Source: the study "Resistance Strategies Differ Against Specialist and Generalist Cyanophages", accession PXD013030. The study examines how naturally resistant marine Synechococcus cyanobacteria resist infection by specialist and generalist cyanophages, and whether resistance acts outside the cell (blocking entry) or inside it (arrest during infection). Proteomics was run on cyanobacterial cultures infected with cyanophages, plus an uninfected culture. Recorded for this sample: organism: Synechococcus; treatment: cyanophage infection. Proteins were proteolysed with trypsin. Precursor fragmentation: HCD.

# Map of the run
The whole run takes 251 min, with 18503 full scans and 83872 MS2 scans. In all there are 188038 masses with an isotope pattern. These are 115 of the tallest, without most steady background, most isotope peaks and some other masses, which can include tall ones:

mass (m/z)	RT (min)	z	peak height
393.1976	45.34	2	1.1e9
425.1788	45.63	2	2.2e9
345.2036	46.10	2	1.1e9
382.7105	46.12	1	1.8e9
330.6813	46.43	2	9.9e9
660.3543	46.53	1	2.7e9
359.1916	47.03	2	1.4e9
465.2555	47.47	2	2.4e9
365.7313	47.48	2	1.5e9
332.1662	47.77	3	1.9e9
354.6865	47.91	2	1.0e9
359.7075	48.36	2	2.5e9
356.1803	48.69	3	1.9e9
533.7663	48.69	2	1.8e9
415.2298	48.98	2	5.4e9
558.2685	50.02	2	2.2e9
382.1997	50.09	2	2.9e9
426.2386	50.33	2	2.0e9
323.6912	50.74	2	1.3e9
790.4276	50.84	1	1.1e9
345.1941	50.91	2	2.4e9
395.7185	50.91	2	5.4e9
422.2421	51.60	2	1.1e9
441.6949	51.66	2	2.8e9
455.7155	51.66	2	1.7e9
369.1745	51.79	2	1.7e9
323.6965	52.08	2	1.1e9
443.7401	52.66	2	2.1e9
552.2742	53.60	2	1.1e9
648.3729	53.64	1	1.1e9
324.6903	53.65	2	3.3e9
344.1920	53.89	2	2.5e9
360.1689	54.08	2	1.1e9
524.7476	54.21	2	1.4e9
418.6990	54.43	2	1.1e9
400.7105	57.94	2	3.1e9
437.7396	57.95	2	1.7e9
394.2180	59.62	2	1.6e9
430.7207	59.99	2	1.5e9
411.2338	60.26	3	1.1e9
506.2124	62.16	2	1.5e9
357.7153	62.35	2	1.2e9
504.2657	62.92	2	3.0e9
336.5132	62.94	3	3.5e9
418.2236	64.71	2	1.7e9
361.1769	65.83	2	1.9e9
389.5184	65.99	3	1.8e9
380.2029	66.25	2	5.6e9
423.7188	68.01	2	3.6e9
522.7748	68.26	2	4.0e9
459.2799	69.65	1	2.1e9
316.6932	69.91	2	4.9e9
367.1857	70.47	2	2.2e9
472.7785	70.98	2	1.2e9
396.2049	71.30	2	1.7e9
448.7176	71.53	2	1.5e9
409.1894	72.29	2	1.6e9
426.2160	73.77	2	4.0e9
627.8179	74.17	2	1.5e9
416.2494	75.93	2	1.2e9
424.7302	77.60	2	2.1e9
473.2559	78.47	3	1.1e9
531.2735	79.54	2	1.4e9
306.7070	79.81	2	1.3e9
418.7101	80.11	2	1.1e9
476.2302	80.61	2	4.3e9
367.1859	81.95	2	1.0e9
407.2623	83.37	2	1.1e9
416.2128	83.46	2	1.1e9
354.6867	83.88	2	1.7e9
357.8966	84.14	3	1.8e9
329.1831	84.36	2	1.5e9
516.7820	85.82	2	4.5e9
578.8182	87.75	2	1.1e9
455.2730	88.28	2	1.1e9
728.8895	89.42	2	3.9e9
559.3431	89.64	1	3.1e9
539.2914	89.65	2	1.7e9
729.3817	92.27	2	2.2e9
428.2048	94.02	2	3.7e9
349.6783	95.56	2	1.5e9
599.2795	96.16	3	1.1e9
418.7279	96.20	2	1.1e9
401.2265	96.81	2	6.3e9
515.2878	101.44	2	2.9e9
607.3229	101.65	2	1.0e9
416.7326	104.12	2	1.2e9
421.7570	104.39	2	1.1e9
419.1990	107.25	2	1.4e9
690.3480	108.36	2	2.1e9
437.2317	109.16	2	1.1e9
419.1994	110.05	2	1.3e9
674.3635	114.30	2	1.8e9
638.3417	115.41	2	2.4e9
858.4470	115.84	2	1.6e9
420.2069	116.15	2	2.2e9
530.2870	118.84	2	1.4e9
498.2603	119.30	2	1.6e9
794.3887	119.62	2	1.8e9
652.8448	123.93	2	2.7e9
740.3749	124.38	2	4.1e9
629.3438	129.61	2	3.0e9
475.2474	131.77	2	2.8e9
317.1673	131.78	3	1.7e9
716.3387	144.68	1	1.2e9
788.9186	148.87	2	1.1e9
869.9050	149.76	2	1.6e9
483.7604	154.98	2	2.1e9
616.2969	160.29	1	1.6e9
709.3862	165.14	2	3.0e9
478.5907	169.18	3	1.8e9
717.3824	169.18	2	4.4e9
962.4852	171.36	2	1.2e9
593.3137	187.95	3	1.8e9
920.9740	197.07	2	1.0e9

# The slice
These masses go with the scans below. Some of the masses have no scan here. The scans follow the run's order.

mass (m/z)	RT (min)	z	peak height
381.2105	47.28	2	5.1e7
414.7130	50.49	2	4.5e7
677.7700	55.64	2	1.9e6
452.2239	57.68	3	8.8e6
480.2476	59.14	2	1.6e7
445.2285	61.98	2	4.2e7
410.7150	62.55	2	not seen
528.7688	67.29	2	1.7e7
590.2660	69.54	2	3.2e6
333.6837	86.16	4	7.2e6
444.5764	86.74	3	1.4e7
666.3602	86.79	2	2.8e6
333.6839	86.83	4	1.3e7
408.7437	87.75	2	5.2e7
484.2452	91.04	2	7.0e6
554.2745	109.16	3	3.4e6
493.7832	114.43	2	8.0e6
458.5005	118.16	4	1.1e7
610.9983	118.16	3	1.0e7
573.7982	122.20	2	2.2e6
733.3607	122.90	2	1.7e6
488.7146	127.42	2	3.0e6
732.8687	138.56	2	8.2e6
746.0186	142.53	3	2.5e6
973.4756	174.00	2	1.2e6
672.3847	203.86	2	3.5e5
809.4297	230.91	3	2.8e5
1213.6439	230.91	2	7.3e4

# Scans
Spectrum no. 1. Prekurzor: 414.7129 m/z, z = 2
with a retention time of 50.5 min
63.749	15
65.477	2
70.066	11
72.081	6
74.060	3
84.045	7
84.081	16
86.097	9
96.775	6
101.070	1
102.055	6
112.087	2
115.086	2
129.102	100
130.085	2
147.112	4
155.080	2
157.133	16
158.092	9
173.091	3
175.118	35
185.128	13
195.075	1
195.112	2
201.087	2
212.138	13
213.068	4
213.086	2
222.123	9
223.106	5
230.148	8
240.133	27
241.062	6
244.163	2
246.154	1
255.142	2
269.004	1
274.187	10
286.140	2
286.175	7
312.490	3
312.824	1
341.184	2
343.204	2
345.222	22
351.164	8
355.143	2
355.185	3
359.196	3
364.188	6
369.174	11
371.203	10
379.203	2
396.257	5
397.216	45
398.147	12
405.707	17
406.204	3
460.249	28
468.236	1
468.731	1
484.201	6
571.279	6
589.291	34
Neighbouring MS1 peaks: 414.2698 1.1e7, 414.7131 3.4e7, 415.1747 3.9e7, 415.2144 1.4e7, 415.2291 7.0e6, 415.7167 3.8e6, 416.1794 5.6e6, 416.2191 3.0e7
Proposed peptide: [Gln->pyro-Glu]-QKEDAVR
Conf.: high
Identified fragments: 72.08 imm. V; 84.05 a1; 84.08 imm. K-NH3; 101.07 imm. Q; 102.06 imm. E; 112.09 imm. R-NH3; 158.09 y1-NH3; 175.12 y1; 212.14 a2; 222.12 b2-H2O; 223.11 b2-NH3; 240.13 b2; 274.19 y2; 286.14 y5-H2O^2; 341.18 a3; 345.22 y3; 351.16 b3-H2O; 359.20 y6^2; 369.17 b3; 405.71 precursor-H2O^2; 460.25 y4; 484.20 b4; 571.28 y5-H2O; 589.29 y5

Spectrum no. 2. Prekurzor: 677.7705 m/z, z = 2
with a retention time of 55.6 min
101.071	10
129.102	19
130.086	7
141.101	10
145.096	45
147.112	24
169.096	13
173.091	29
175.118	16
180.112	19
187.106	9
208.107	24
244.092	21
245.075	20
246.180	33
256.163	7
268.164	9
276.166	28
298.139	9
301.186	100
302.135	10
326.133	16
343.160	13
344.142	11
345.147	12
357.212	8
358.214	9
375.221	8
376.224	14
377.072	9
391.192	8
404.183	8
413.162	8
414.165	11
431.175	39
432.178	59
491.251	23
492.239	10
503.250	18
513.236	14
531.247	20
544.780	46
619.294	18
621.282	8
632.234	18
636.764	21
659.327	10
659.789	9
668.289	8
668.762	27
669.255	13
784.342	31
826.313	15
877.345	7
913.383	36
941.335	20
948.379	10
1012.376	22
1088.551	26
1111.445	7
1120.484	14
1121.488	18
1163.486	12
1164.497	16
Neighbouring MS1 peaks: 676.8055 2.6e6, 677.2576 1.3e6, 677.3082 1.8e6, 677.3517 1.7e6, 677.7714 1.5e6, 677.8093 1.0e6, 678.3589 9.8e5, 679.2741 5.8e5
Proposed peptide: QDVADC[Carbamidomethyl]QM[Oxidation]TDR
Conf.: high
Identified fragments: 101.07 a1; 175.12 y1; 244.09 b2; 326.13 b3-NH3; 343.16 b3; 391.19 y3; 668.76 precursor-H2O^2; 669.26 precursor-NH3^2; 826.31 y6; 877.35 y7-CH4SO; 941.34 y7; 948.38 y8-CH4SO; 1012.38 y8; 1111.45 y9

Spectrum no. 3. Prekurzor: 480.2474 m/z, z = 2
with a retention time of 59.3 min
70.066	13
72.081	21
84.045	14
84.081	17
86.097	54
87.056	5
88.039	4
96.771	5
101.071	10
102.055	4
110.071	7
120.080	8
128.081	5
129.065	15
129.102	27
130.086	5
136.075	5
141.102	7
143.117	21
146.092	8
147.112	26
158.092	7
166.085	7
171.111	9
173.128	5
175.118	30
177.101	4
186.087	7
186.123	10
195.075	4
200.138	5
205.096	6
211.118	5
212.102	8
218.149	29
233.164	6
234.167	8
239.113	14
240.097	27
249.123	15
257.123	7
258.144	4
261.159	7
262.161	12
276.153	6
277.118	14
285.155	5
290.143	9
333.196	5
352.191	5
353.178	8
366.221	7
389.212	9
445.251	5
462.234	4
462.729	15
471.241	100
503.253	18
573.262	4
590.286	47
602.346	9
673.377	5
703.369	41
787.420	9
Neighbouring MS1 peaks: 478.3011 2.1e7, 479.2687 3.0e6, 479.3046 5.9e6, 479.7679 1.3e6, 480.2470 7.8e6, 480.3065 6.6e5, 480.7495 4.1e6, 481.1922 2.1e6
Proposed peptide: QQLSNVDR
Conf.: high
Identified fragments: 72.08 imm. V; 84.05 imm. Q-NH3; 86.10 imm. L/I; 87.06 imm. N; 88.04 imm. D; 101.07 a1; 158.09 y1-NH3; 175.12 y1; 239.11 b2-H2O; 240.10 b2-NH3; 257.12 b2; 290.14 y2; 352.19 y6^2; 353.18 b3-NH3; 389.21 y3; 471.24 precursor-H2O^2; 503.25 y4; 573.26 y5-NH3; 590.29 y5; 703.37 y6

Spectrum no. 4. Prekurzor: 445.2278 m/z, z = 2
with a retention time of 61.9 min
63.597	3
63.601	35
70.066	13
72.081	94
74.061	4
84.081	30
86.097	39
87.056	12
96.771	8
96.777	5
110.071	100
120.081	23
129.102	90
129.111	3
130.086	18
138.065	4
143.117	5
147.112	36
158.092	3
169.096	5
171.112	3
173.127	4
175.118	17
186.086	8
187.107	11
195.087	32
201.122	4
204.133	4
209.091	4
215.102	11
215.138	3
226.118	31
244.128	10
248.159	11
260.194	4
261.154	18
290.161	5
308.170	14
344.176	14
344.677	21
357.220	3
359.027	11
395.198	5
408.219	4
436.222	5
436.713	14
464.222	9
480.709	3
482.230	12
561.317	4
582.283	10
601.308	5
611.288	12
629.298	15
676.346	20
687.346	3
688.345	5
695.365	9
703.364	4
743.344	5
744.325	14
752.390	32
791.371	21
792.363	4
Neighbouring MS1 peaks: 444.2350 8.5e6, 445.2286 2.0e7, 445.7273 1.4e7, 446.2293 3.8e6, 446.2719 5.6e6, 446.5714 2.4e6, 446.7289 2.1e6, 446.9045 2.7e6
Proposed peptide: HGLSSFNK
Conf.: high
Identified fragments: 84.08 imm. K-NH3; 86.10 imm. L/I; 87.06 imm. N; 110.07 imm. H; 120.08 imm. F; 129.10 y1-H2O; 130.09 y1-NH3; 143.12 int. GL-CO; 147.11 y1; 171.11 int. GL; 173.13 int. LS-CO; 195.09 b2; 201.12 int. LS; 244.13 y2-NH3; 261.15 y2; 290.16 b3-H2O; 308.17 b3; 395.20 b4; 408.22 y3; 436.22 precursor-H2O^2; 436.71 precursor-NH3^2; 464.22 b5-H2O; 482.23 b5; 582.28 y5; 601.31 a6; 611.29 b6-H2O; 629.30 b6; 695.37 y6; 743.34 b7; 752.39 y7

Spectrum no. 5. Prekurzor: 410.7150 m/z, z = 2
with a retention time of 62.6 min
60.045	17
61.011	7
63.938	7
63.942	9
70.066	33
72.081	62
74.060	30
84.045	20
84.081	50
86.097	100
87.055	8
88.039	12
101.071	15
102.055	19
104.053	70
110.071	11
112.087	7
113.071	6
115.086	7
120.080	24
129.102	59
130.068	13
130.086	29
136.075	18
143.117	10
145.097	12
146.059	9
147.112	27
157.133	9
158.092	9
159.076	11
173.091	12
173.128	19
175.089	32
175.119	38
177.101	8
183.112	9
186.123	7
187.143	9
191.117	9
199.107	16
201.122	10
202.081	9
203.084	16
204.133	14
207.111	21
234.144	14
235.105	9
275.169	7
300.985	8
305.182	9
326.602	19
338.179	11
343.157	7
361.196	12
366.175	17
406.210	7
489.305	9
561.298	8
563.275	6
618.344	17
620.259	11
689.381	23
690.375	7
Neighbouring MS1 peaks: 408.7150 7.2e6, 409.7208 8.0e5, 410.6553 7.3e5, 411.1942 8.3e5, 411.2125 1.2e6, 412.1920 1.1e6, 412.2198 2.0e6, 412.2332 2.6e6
Proposed peptide: MAEALASK
Conf.: high
Identified fragments: 60.05 imm. S; 84.05 imm. E-H2O; 84.08 imm. K-NH3; 86.10 imm. L/I; 102.06 imm. E; 104.05 imm. M; 129.10 y1-H2O; 130.09 y1-NH3; 147.11 y1; 175.09 a2; 201.12 y4-NH3^2; 203.08 b2; 234.14 y2; 305.18 y3; 489.31 y5; 618.34 y6; 689.38 y7

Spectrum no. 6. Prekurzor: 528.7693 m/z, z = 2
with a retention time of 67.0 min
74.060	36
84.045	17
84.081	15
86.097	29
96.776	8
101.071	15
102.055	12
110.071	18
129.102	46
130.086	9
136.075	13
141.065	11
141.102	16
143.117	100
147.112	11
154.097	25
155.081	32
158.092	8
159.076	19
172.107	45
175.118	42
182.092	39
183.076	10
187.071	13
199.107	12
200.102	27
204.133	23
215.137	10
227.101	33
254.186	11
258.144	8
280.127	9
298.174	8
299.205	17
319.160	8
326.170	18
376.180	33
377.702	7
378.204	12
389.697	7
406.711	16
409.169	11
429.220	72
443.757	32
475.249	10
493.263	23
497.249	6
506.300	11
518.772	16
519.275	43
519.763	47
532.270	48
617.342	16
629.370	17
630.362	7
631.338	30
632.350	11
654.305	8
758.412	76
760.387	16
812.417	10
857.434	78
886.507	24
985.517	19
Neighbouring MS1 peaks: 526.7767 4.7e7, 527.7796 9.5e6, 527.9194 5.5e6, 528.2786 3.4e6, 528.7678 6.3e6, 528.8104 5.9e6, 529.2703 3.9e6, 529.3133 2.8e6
Proposed peptide: QAPEVGVGD[Carbamidomethyl]K
Conf.: medium
Identified fragments: 84.05 imm. E-H2O; 84.08 imm. K-NH3; 101.07 a1; 102.06 imm. E; 129.10 y1-H2O; 130.09 y1-NH3; 147.11 y1; 172.11 a2; 182.09 b2-H2O; 183.08 b2-NH3; 200.10 b2; 280.13 b3-NH3; 319.16 y2; 326.17 int. PEV; 376.18 y3; 409.17 b4-NH3; 429.22 y8^2; 475.25 y4; 519.76 precursor-H2O^2; 532.27 y5; 631.34 y6; 760.39 y7; 857.43 y8

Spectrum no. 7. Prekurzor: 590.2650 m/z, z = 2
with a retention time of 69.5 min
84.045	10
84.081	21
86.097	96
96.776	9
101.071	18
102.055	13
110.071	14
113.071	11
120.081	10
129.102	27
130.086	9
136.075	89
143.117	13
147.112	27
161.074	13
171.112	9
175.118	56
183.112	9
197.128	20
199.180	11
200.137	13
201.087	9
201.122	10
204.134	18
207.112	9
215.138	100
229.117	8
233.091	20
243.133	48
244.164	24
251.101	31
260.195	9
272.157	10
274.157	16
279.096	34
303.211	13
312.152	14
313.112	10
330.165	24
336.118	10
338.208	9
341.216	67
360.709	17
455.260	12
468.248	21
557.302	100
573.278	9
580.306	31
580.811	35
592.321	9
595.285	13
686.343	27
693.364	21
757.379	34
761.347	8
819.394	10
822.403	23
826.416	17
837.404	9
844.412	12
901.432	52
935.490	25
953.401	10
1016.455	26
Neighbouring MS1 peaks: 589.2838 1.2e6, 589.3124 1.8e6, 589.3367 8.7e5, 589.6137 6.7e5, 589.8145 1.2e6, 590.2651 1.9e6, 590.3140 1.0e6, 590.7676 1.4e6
Proposed peptide: YDGSAEPVADR
Conf.: high
Identified fragments: 84.05 imm. E-H2O; 102.06 imm. E; 136.08 imm. Y; 175.12 y1; 251.10 a2; 279.10 b2; 336.12 b3; 557.30 y5; 686.34 y6; 757.38 y7; 844.41 y8; 901.43 y9; 1016.46 y10
Probably co-isolated: EILETHNPPK, 2+, precursor 589.31. Ions: 147.11 y1; 243.13 b2; 244.16 y2; 341.22 y3; 455.26 y4; 592.32 y5; 693.36 y6; 822.40 y7; 837.40 b7; 935.49 y8

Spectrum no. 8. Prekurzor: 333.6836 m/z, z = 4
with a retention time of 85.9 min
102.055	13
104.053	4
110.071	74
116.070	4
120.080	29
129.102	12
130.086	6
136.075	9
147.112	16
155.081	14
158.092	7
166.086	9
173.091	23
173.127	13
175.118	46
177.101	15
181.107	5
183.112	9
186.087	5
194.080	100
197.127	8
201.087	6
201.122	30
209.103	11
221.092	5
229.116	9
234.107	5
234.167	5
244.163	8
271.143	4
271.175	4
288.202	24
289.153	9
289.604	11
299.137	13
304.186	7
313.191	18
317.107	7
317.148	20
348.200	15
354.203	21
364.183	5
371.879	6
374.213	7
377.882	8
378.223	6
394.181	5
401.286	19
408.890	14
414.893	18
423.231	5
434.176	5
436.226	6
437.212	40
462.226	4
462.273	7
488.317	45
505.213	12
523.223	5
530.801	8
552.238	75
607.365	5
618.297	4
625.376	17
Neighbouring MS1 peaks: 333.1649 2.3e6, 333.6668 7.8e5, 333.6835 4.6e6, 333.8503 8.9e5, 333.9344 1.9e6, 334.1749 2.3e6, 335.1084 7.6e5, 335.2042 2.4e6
Proposed peptide: AEAHNAIHSLIR
Conf.: high
Identified fragments: 102.06 imm. E; 110.07 imm. H; 158.09 y1-NH3; 173.09 a2; 175.12 y1; 201.09 b2; 271.18 y2-NH3; 288.20 y2; 304.19 y5-H2O^2; 313.19 y5^2; 354.20 y9^3; 377.88 y10^3; 394.18 int. AHNA; 401.29 y3; 436.23 int. HNAI; 462.27 y8^2; 488.32 y4; 505.21 b5-H2O; 523.22 b5; 530.80 y9^2; 607.37 y5-H2O; 625.38 y5

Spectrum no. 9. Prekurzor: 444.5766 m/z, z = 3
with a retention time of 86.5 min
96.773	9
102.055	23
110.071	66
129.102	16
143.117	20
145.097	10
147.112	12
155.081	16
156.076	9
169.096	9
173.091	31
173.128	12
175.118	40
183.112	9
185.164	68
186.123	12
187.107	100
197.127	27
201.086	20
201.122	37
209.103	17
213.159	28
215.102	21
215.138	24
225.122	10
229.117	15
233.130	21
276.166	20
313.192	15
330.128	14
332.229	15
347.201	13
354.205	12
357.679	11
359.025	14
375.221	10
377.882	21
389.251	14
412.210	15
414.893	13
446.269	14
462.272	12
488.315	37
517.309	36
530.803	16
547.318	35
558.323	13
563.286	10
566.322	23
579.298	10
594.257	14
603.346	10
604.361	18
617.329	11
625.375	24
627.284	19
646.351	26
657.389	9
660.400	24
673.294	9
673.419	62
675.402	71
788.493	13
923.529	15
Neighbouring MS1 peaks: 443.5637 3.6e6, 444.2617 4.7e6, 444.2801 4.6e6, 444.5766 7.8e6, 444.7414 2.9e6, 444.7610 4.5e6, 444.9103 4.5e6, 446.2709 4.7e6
The same neutral mass as scan 8, at another charge. The peaks in common include that scan's y1, y4, y5, y5^2, y8^2, y9^2, y9^3 and y10^3.
Proposed peptide: AEAHNAIHSLIR
Conf.: high
Identified fragments: 102.06 imm. E; 110.07 imm. H; 173.09 a2; 175.12 y1; 201.09 b2; 313.19 y5^2; 354.21 y9^3; 377.88 y10^3; 462.27 y8^2; 488.32 y4; 530.80 y9^2; 566.32 y10^2; 579.30 b11^2; 594.26 b6; 625.38 y5; 923.53 y8

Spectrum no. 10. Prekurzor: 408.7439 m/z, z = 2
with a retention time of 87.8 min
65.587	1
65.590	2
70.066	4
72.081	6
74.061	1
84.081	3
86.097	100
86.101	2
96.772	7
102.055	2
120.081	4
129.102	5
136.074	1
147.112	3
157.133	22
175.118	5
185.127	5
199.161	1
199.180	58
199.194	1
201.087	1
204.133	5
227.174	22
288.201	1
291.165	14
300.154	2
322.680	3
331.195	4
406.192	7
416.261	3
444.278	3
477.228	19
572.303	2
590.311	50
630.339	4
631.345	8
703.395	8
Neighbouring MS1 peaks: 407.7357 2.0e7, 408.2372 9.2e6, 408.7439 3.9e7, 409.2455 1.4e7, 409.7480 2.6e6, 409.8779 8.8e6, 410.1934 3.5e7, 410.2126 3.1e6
Proposed peptide: LLIADSGK
Conf.: high
Identified fragments: 84.08 imm. K-NH3; 86.10 imm. L/I; 129.10 y1-H2O; 147.11 y1; 157.13 int. IA-CO; 185.13 int. IA; 199.18 a2; 204.13 y2; 227.17 b2; 291.17 y3; 300.15 int. IAD; 406.19 y4; 477.23 y5; 572.30 y6-H2O; 590.31 y6; 703.40 y7

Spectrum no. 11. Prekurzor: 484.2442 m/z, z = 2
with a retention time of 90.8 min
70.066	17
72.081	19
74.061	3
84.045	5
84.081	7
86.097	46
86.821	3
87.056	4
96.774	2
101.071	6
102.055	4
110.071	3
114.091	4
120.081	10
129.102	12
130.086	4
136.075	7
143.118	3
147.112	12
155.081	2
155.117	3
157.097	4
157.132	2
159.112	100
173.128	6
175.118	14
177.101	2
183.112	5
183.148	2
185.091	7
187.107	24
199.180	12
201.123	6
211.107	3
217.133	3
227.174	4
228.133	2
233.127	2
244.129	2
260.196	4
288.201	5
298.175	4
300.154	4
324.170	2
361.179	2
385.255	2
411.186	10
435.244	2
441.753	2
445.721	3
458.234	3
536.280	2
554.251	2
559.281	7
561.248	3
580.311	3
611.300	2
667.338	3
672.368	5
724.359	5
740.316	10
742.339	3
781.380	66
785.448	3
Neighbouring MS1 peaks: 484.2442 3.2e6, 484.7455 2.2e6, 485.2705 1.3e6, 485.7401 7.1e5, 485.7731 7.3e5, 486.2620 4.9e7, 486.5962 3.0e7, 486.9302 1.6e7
Proposed peptide: SVGGSYELR
Conf.: high
Identified fragments: 72.08 imm. V; 84.05 imm. E-H2O; 86.10 imm. L/I; 102.06 imm. E; 129.10 int. VG-CO; 136.08 imm. Y; 157.10 int. VG; 159.11 a2; 175.12 y1; 187.11 b2; 244.13 b3; 288.20 y2; 580.31 y4; 667.34 y5; 724.36 y6; 781.38 y7

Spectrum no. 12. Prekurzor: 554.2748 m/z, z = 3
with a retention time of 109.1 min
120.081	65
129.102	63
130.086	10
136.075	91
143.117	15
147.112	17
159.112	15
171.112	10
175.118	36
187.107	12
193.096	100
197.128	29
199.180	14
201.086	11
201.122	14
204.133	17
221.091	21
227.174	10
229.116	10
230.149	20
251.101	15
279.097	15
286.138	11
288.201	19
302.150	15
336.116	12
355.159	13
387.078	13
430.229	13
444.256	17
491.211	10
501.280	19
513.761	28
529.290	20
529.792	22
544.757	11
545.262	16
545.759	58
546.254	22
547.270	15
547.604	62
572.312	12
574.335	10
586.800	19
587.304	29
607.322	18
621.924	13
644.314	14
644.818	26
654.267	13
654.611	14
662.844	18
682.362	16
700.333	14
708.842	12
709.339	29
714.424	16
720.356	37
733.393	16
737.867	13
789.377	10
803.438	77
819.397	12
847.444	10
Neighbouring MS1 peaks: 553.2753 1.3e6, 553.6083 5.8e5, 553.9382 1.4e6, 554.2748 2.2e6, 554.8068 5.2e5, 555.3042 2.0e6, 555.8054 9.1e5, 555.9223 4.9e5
Proposed peptide: GYDYETKPVYTAPR picked at isotope +1
Conf.: medium
Identified fragments: 136.08 imm. Y; 175.12 y1; 193.10 a2; 221.09 b2; 336.12 b3; 444.26 y4; 572.31 y10-H2O^2; 607.32 y5; 662.84 y11^2; 720.36 y12^2; 803.44 y7

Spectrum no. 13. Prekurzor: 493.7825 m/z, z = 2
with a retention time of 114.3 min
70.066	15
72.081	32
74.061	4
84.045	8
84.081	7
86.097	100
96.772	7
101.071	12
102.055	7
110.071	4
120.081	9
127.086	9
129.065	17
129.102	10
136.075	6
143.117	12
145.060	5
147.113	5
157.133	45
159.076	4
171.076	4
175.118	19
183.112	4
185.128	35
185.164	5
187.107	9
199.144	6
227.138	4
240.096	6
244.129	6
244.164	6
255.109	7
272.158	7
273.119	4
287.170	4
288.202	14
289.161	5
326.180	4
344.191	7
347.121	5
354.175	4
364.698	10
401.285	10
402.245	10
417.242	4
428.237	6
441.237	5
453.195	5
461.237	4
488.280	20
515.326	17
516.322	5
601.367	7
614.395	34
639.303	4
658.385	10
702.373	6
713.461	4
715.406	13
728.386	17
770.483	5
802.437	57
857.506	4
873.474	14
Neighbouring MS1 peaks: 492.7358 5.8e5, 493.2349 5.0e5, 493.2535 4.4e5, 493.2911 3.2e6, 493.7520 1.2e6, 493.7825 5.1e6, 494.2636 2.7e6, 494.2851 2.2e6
Proposed peptide: LASGGIAELR
Conf.: high
Identified fragments: 84.05 imm. E-H2O; 86.10 imm. L/I; 102.06 imm. E; 145.06 int. SG; 157.13 a2; 159.08 int. AS; 175.12 y1; 185.13 b2; 244.16 a3; 272.16 b3; 288.20 y2; 417.24 y3; 428.24 y9-H2O^2; 488.28 y4; 601.37 y5; 658.39 y6; 715.41 y7; 802.44 y8; 873.47 y9
Probably co-isolated: GASGVVLLNR, 2+, precursor 493.29. Ions: 129.07 b2; 273.12 b4; 289.16 y2; 402.25 y3; 515.33 y4; 614.40 y5; 713.46 y6; 770.48 y7

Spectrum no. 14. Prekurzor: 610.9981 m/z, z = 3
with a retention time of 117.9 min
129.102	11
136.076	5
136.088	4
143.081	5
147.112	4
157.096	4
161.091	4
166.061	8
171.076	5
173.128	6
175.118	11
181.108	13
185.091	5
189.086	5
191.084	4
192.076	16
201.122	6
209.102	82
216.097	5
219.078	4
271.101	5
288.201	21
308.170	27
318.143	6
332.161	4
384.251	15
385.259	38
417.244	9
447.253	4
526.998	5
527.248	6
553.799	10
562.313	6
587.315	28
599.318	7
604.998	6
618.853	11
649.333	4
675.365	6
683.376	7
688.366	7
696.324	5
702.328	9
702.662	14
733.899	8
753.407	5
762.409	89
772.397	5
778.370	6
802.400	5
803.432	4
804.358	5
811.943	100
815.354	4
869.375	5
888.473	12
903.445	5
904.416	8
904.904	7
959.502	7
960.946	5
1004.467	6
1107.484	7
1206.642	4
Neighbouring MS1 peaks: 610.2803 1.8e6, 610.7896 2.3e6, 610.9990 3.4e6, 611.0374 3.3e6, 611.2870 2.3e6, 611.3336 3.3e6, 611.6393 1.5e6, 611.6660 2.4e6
Proposed peptide: AHVGTEIGPIARPDEIR
Conf.: high
Identified fragments: 129.10 int. VG-CO; 157.10 int. VG; 175.12 y1; 181.11 a2; 209.10 b2; 288.20 y2; 308.17 b3; 417.24 y3; 553.80 y10-NH3^2; 562.31 y10^2; 587.32 y16^3; 605.00 precursor-H2O^3; 618.85 y11^2; 683.38 y12^2; 733.90 y13^2; 753.41 y14-H2O^2; 762.41 y14^2; 772.40 b15^2; 803.43 y15-NH3^2; 811.94 y15^2
Probably co-isolated: M[Oxidation]AIDEINAAGGVEVDGKK, 3+, precursor 611.64. Ions: 147.11 y1; 219.08 b2; 332.16 b3; 447.25 y4; 675.37 y6; 888.47 y9

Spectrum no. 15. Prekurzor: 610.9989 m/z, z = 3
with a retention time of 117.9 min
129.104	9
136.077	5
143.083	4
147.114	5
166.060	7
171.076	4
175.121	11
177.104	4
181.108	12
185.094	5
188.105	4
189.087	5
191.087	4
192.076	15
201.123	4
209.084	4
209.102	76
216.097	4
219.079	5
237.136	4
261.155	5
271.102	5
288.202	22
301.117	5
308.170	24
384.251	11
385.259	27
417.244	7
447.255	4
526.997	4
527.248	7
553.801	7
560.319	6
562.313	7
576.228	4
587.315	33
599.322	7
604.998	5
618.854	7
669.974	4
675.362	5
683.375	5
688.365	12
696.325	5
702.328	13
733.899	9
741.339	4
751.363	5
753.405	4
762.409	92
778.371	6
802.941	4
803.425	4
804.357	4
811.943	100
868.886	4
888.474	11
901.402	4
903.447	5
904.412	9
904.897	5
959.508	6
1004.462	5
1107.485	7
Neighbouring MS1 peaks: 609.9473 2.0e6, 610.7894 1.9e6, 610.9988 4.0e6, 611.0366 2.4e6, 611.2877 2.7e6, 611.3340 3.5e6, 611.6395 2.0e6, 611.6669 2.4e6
The same precursor as scan 14 and at about the same time. The peaks in common include scan 14's y3, y10^2, y11^2, y12^2, y13^2, y14^2, y15^2 and y16^3.
Proposed peptide: AHVGTEIGPIARPDEIR
Conf.: high
Identified fragments: 175.12 y1; 181.11 a2; 209.10 b2; 237.14 int. HV; 288.20 y2; 308.17 b3; 417.24 y3; 553.80 y10-NH3^2; 562.31 y10^2; 587.32 y16^3; 605.00 precursor-H2O^3; 618.85 y11^2; 683.38 y12^2; 733.90 y13^2; 753.41 y14-H2O^2; 762.41 y14^2; 802.94 y15-H2O^2; 803.43 y15-NH3^2; 811.94 y15^2
Probably co-isolated: M[Oxidation]AIDEINAAGGVEVDGKK, 3+, precursor 611.64. Ions: 219.08 b2; 447.26 y4; 576.23 b5; 675.36 y6; 888.47 y9; 959.51 y10

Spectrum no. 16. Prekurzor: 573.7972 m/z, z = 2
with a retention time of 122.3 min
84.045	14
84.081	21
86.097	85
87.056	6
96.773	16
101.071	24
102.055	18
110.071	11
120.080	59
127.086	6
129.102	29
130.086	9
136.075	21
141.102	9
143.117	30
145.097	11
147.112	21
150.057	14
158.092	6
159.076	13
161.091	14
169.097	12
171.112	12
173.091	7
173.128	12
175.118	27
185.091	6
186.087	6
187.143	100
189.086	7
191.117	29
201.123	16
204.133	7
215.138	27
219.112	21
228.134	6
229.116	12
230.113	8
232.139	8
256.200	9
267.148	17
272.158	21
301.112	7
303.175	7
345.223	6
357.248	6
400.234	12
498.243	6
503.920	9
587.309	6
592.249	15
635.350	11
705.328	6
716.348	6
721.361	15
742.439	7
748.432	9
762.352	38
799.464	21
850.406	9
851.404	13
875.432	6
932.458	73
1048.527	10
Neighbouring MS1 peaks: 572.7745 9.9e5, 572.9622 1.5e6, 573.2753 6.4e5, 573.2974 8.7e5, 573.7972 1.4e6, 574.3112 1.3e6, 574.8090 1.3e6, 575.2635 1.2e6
Proposed peptide: TIGLGIC[Carbamidomethyl]EQR
Conf.: high
Identified fragments: 84.05 imm. E-H2O; 86.10 imm. L/I; 101.07 imm. Q; 102.06 imm. E; 158.09 y1-NH3; 175.12 y1; 187.14 a2; 215.14 b2; 228.13 int. GLG; 272.16 b3; 303.18 y2; 592.25 y4; 705.33 y5; 762.35 y6; 875.43 y7; 932.46 y8

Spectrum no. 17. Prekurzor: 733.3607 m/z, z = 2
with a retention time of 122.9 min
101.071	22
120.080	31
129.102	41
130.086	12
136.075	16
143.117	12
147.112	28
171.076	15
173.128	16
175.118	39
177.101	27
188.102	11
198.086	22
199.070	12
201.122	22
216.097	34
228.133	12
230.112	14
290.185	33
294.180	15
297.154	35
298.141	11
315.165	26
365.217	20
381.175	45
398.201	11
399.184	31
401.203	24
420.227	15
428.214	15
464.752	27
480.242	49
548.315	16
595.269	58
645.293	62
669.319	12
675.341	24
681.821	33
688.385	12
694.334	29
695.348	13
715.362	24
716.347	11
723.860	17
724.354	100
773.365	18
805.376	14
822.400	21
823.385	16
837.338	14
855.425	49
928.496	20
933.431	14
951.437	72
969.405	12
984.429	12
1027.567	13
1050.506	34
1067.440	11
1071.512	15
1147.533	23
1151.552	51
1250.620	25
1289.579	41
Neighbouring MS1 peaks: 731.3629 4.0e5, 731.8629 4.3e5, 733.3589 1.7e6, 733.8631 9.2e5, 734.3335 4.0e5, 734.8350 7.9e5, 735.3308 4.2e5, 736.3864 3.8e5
Proposed peptide: QSVTVEQVN[Deamidated]DAFK
Conf.: high
Identified fragments: 101.07 a1; 120.08 imm. F; 129.10 y1-H2O; 130.09 y1-NH3; 147.11 y1; 173.13 int. VT-CO; 188.10 a2; 198.09 b2-H2O; 199.07 b2-NH3; 201.12 int. VT; 216.10 b2; 228.13 int. QV; 294.18 y2; 297.15 b3-H2O; 298.14 b3-NH3; 315.17 b3; 365.22 y3; 398.20 b4-H2O; 399.18 b4-NH3; 480.24 y4; 595.27 y5; 694.33 y6; 724.35 precursor-H2O^2; 805.38 y7-NH3; 822.40 y7; 933.43 y8-H2O; 951.44 y8; 1050.51 y9; 1151.55 y10; 1250.62 y11

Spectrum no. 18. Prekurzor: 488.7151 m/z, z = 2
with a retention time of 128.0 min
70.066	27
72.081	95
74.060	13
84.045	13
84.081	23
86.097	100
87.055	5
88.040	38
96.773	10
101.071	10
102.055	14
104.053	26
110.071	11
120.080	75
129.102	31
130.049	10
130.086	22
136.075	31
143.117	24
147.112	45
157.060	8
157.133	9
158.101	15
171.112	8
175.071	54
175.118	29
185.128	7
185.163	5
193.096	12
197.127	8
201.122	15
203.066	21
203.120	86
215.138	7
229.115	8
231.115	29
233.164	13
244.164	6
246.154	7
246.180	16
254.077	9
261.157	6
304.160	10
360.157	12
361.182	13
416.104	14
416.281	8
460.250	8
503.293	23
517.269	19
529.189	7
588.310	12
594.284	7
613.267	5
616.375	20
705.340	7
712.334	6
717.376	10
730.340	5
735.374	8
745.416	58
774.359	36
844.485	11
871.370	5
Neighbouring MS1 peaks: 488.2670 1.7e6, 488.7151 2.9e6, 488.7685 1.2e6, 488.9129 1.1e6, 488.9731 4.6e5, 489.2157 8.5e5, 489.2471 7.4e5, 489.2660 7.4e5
Proposed peptide: SDAEESNPK
Conf.: very low
Identified fragments: 70.07 imm. P; 84.05 imm. E-H2O; 84.08 imm. K-NH3; 87.06 imm. N; 88.04 imm. D; 102.06 imm. E; 129.10 y1-H2O; 130.09 y1-NH3; 147.11 y1; 175.07 a2; 203.07 b2; 244.16 y2; 774.36 y7; 871.37 y8-H2O

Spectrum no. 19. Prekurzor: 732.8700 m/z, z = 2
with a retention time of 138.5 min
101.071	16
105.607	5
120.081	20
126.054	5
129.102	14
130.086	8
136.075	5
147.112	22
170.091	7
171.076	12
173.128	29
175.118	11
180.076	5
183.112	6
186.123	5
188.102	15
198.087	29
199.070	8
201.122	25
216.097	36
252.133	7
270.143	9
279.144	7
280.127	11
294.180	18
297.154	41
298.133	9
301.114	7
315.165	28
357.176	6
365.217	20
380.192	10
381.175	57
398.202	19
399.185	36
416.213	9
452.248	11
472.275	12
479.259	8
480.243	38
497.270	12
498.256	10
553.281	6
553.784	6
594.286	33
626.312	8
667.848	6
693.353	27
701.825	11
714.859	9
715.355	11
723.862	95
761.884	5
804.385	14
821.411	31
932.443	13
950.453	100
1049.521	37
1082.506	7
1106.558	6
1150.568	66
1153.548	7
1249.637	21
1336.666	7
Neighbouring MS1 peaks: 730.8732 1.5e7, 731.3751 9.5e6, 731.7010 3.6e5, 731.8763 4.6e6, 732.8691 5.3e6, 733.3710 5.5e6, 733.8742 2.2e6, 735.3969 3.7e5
Against scan 17, this peptide measures about 0.98 Da lighter. Recurring here: that scan's b2, b3, y1, y2, y3 and y4. Shifted by that mass: scan 17's y5 to 594.29, y6 to 693.35, y7 to 821.41, y8 to 950.45, y9 to 1049.52.
Proposed peptide: QSVTVEQVNDAFK
Conf.: high
Identified fragments: 101.07 a1; 120.08 imm. F; 129.10 y1-H2O; 130.09 y1-NH3; 147.11 y1; 173.13 int. VT-CO; 183.11 int. VT-H2O; 188.10 a2; 198.09 b2-H2O; 199.07 b2-NH3; 201.12 int. VT; 216.10 b2; 294.18 y2; 297.15 b3-H2O; 301.11 int. NDA; 315.17 b3; 357.18 int. VEQ; 365.22 y3; 398.20 b4-H2O; 399.19 b4-NH3; 416.21 b4; 480.24 y4; 497.27 b5-H2O; 498.26 b5-NH3; 594.29 y5; 626.31 b6-H2O; 693.35 y6; 723.86 precursor-H2O^2; 804.39 y7-NH3; 821.41 y7; 932.44 y8-H2O; 950.45 y8; 1049.52 y9; 1082.51 b10-H2O; 1150.57 y10; 1153.55 b11-H2O; 1249.64 y11; 1336.67 y12

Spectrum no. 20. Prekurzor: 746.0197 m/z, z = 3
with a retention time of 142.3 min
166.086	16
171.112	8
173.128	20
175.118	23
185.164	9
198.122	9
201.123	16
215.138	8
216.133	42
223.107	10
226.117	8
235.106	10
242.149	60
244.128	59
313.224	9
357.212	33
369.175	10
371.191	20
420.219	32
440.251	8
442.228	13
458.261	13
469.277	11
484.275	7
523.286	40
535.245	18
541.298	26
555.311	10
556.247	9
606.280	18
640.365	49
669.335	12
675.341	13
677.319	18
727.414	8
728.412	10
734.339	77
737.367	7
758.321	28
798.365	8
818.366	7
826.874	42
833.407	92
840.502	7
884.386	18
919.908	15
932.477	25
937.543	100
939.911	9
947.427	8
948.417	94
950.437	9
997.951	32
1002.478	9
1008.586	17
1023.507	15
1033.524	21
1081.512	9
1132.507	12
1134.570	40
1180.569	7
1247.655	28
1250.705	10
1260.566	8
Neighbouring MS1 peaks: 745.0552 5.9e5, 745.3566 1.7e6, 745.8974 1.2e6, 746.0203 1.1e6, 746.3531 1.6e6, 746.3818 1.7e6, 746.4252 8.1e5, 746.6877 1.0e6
Proposed peptide: AGIVGADGPTHQGQYDISYMR
Conf.: high
Identified fragments: 175.12 y1; 242.15 b3; 469.28 b6; 556.25 y4; 669.34 y5; 798.37 y13^2; 818.37 y14-NH3^2; 826.87 y14^2; 884.39 y15^2; 919.91 y16^2; 939.91 y17-NH3^2; 947.43 y7; 948.42 y17^2; 997.95 y18^2; 1132.51 y9; 1260.57 y10
Probably co-isolated: LQELAPPGAVQQLK, 2+, precursor 746.43. Ions: 371.19 b3; 484.28 b4; 555.31 b5; 937.54 y9; 1008.59 y10; 1250.71 y12

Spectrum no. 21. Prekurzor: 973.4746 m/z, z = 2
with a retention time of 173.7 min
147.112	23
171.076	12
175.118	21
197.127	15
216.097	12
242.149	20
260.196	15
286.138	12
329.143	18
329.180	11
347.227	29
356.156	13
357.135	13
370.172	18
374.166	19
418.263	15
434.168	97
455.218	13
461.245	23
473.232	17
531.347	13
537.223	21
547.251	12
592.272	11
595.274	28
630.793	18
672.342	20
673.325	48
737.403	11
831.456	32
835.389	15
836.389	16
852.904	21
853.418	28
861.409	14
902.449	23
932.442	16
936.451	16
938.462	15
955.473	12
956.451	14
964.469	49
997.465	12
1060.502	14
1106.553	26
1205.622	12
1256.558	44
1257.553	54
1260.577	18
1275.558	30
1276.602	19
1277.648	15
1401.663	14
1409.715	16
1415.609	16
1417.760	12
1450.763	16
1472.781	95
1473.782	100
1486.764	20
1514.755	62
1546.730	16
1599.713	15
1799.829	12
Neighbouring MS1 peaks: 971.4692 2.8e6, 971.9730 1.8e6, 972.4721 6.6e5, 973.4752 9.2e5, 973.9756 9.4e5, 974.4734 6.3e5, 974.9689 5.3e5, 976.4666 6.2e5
Proposed peptide: none found

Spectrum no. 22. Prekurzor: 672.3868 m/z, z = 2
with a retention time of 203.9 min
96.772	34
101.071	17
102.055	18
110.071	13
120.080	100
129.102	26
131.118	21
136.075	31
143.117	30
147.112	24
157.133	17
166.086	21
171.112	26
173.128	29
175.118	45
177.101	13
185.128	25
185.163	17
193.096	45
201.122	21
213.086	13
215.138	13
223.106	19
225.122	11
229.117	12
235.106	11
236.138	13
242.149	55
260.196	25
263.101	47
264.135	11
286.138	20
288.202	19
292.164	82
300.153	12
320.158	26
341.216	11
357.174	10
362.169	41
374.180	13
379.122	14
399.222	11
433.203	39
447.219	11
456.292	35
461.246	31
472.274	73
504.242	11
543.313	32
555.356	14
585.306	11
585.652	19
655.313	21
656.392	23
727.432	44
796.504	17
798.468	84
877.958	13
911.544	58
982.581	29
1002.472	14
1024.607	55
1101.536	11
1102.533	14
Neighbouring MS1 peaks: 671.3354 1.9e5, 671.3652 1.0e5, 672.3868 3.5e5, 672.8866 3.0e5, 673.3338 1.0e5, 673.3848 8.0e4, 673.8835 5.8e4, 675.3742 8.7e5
Proposed peptide: FDVAIAALAPDLK
Conf.: fairly high
Identified fragments: 120.08 imm. F; 129.10 y1-H2O; 147.11 y1; 235.11 a2; 260.20 y2; 263.10 b2; 286.14 int. DVA; 362.17 b3; 399.22 int. DVAI; 433.20 b4; 472.27 y4; 543.31 y5; 656.39 y6; 727.43 y7; 798.47 y8; 911.54 y9; 982.58 y10

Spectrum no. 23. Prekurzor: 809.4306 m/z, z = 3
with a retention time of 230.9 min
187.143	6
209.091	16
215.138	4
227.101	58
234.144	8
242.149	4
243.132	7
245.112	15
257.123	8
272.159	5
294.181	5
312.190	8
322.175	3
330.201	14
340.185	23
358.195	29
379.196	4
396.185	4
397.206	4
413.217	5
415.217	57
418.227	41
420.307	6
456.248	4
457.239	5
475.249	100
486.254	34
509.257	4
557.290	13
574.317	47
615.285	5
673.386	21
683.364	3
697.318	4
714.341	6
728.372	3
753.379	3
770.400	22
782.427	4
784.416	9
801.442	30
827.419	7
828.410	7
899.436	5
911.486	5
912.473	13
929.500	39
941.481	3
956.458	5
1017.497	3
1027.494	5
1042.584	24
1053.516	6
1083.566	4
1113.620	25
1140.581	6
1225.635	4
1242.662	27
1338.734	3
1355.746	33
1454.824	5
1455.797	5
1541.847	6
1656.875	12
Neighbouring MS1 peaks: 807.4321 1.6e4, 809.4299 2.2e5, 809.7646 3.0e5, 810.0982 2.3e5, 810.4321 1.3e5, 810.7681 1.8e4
Proposed peptide: [Acetyl]-TTLGAANVDSVLEAIQQVVGPSSK
Conf.: high
Identified fragments: 187.14 int. TL-CO; 215.14 int. TL; 227.10 b2-H2O; 234.14 y2; 242.15 int. IQ; 243.13 int. LE; 245.11 b2; 257.12 int. QQ; 272.16 int. TLG; 330.20 a3; 340.19 b3-H2O; 358.20 b3; 397.21 b4-H2O; 415.22 b4; 418.23 y4; 456.25 y9-H2O^2; 457.24 y5-H2O; 475.25 y5; 486.25 b5; 557.29 b6; 574.32 y6; 673.39 y7; 753.38 b8-NH3; 770.40 b8; 784.42 y8-NH3; 801.44 y8; 911.49 y9-H2O; 912.47 y9-NH3; 929.50 y9; 1042.58 y10; 1053.52 b11-H2O; 1113.62 y11; 1225.64 y12-NH3; 1242.66 y12; 1355.75 y13; 1454.82 y14; 1541.85 y15; 1656.88 y16

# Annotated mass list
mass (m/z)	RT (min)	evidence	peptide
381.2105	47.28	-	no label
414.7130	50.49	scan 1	[Gln->pyro-Glu]-QKEDAVR
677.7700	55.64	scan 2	QDVADC[Carbamidomethyl]QM[Oxidation]TDR
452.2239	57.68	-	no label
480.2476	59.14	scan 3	QQLSNVDR
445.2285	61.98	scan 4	HGLSSFNK
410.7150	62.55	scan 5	MAEALASK
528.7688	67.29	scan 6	QAPEVGVGD[Carbamidomethyl]K (uncertain)
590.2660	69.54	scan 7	YDGSAEPVADR
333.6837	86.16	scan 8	AEAHNAIHSLIR
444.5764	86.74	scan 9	AEAHNAIHSLIR
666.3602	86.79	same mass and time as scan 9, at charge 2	AEAHNAIHSLIR
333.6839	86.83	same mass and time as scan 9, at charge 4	AEAHNAIHSLIR
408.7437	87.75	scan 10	LLIADSGK
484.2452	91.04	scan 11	SVGGSYELR
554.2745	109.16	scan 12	GYDYETKPVYTAPR picked at isotope +1 (uncertain)
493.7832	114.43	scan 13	LASGGIAELR
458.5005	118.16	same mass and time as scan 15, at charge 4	AHVGTEIGPIARPDEIR
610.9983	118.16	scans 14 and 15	AHVGTEIGPIARPDEIR
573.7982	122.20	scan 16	TIGLGIC[Carbamidomethyl]EQR
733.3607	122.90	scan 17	QSVTVEQVN[Deamidated]DAFK
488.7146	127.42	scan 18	SDAEESNPK (only a guess)
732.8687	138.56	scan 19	QSVTVEQVNDAFK
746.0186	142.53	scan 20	AGIVGADGPTHQGQYDISYMR
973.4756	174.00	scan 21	no label
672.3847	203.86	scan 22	FDVAIAALAPDLK
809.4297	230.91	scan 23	[Acetyl]-TTLGAANVDSVLEAIQQVVGPSSK
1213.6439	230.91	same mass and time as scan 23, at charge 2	[Acetyl]-TTLGAANVDSVLEAIQQVVGPSSK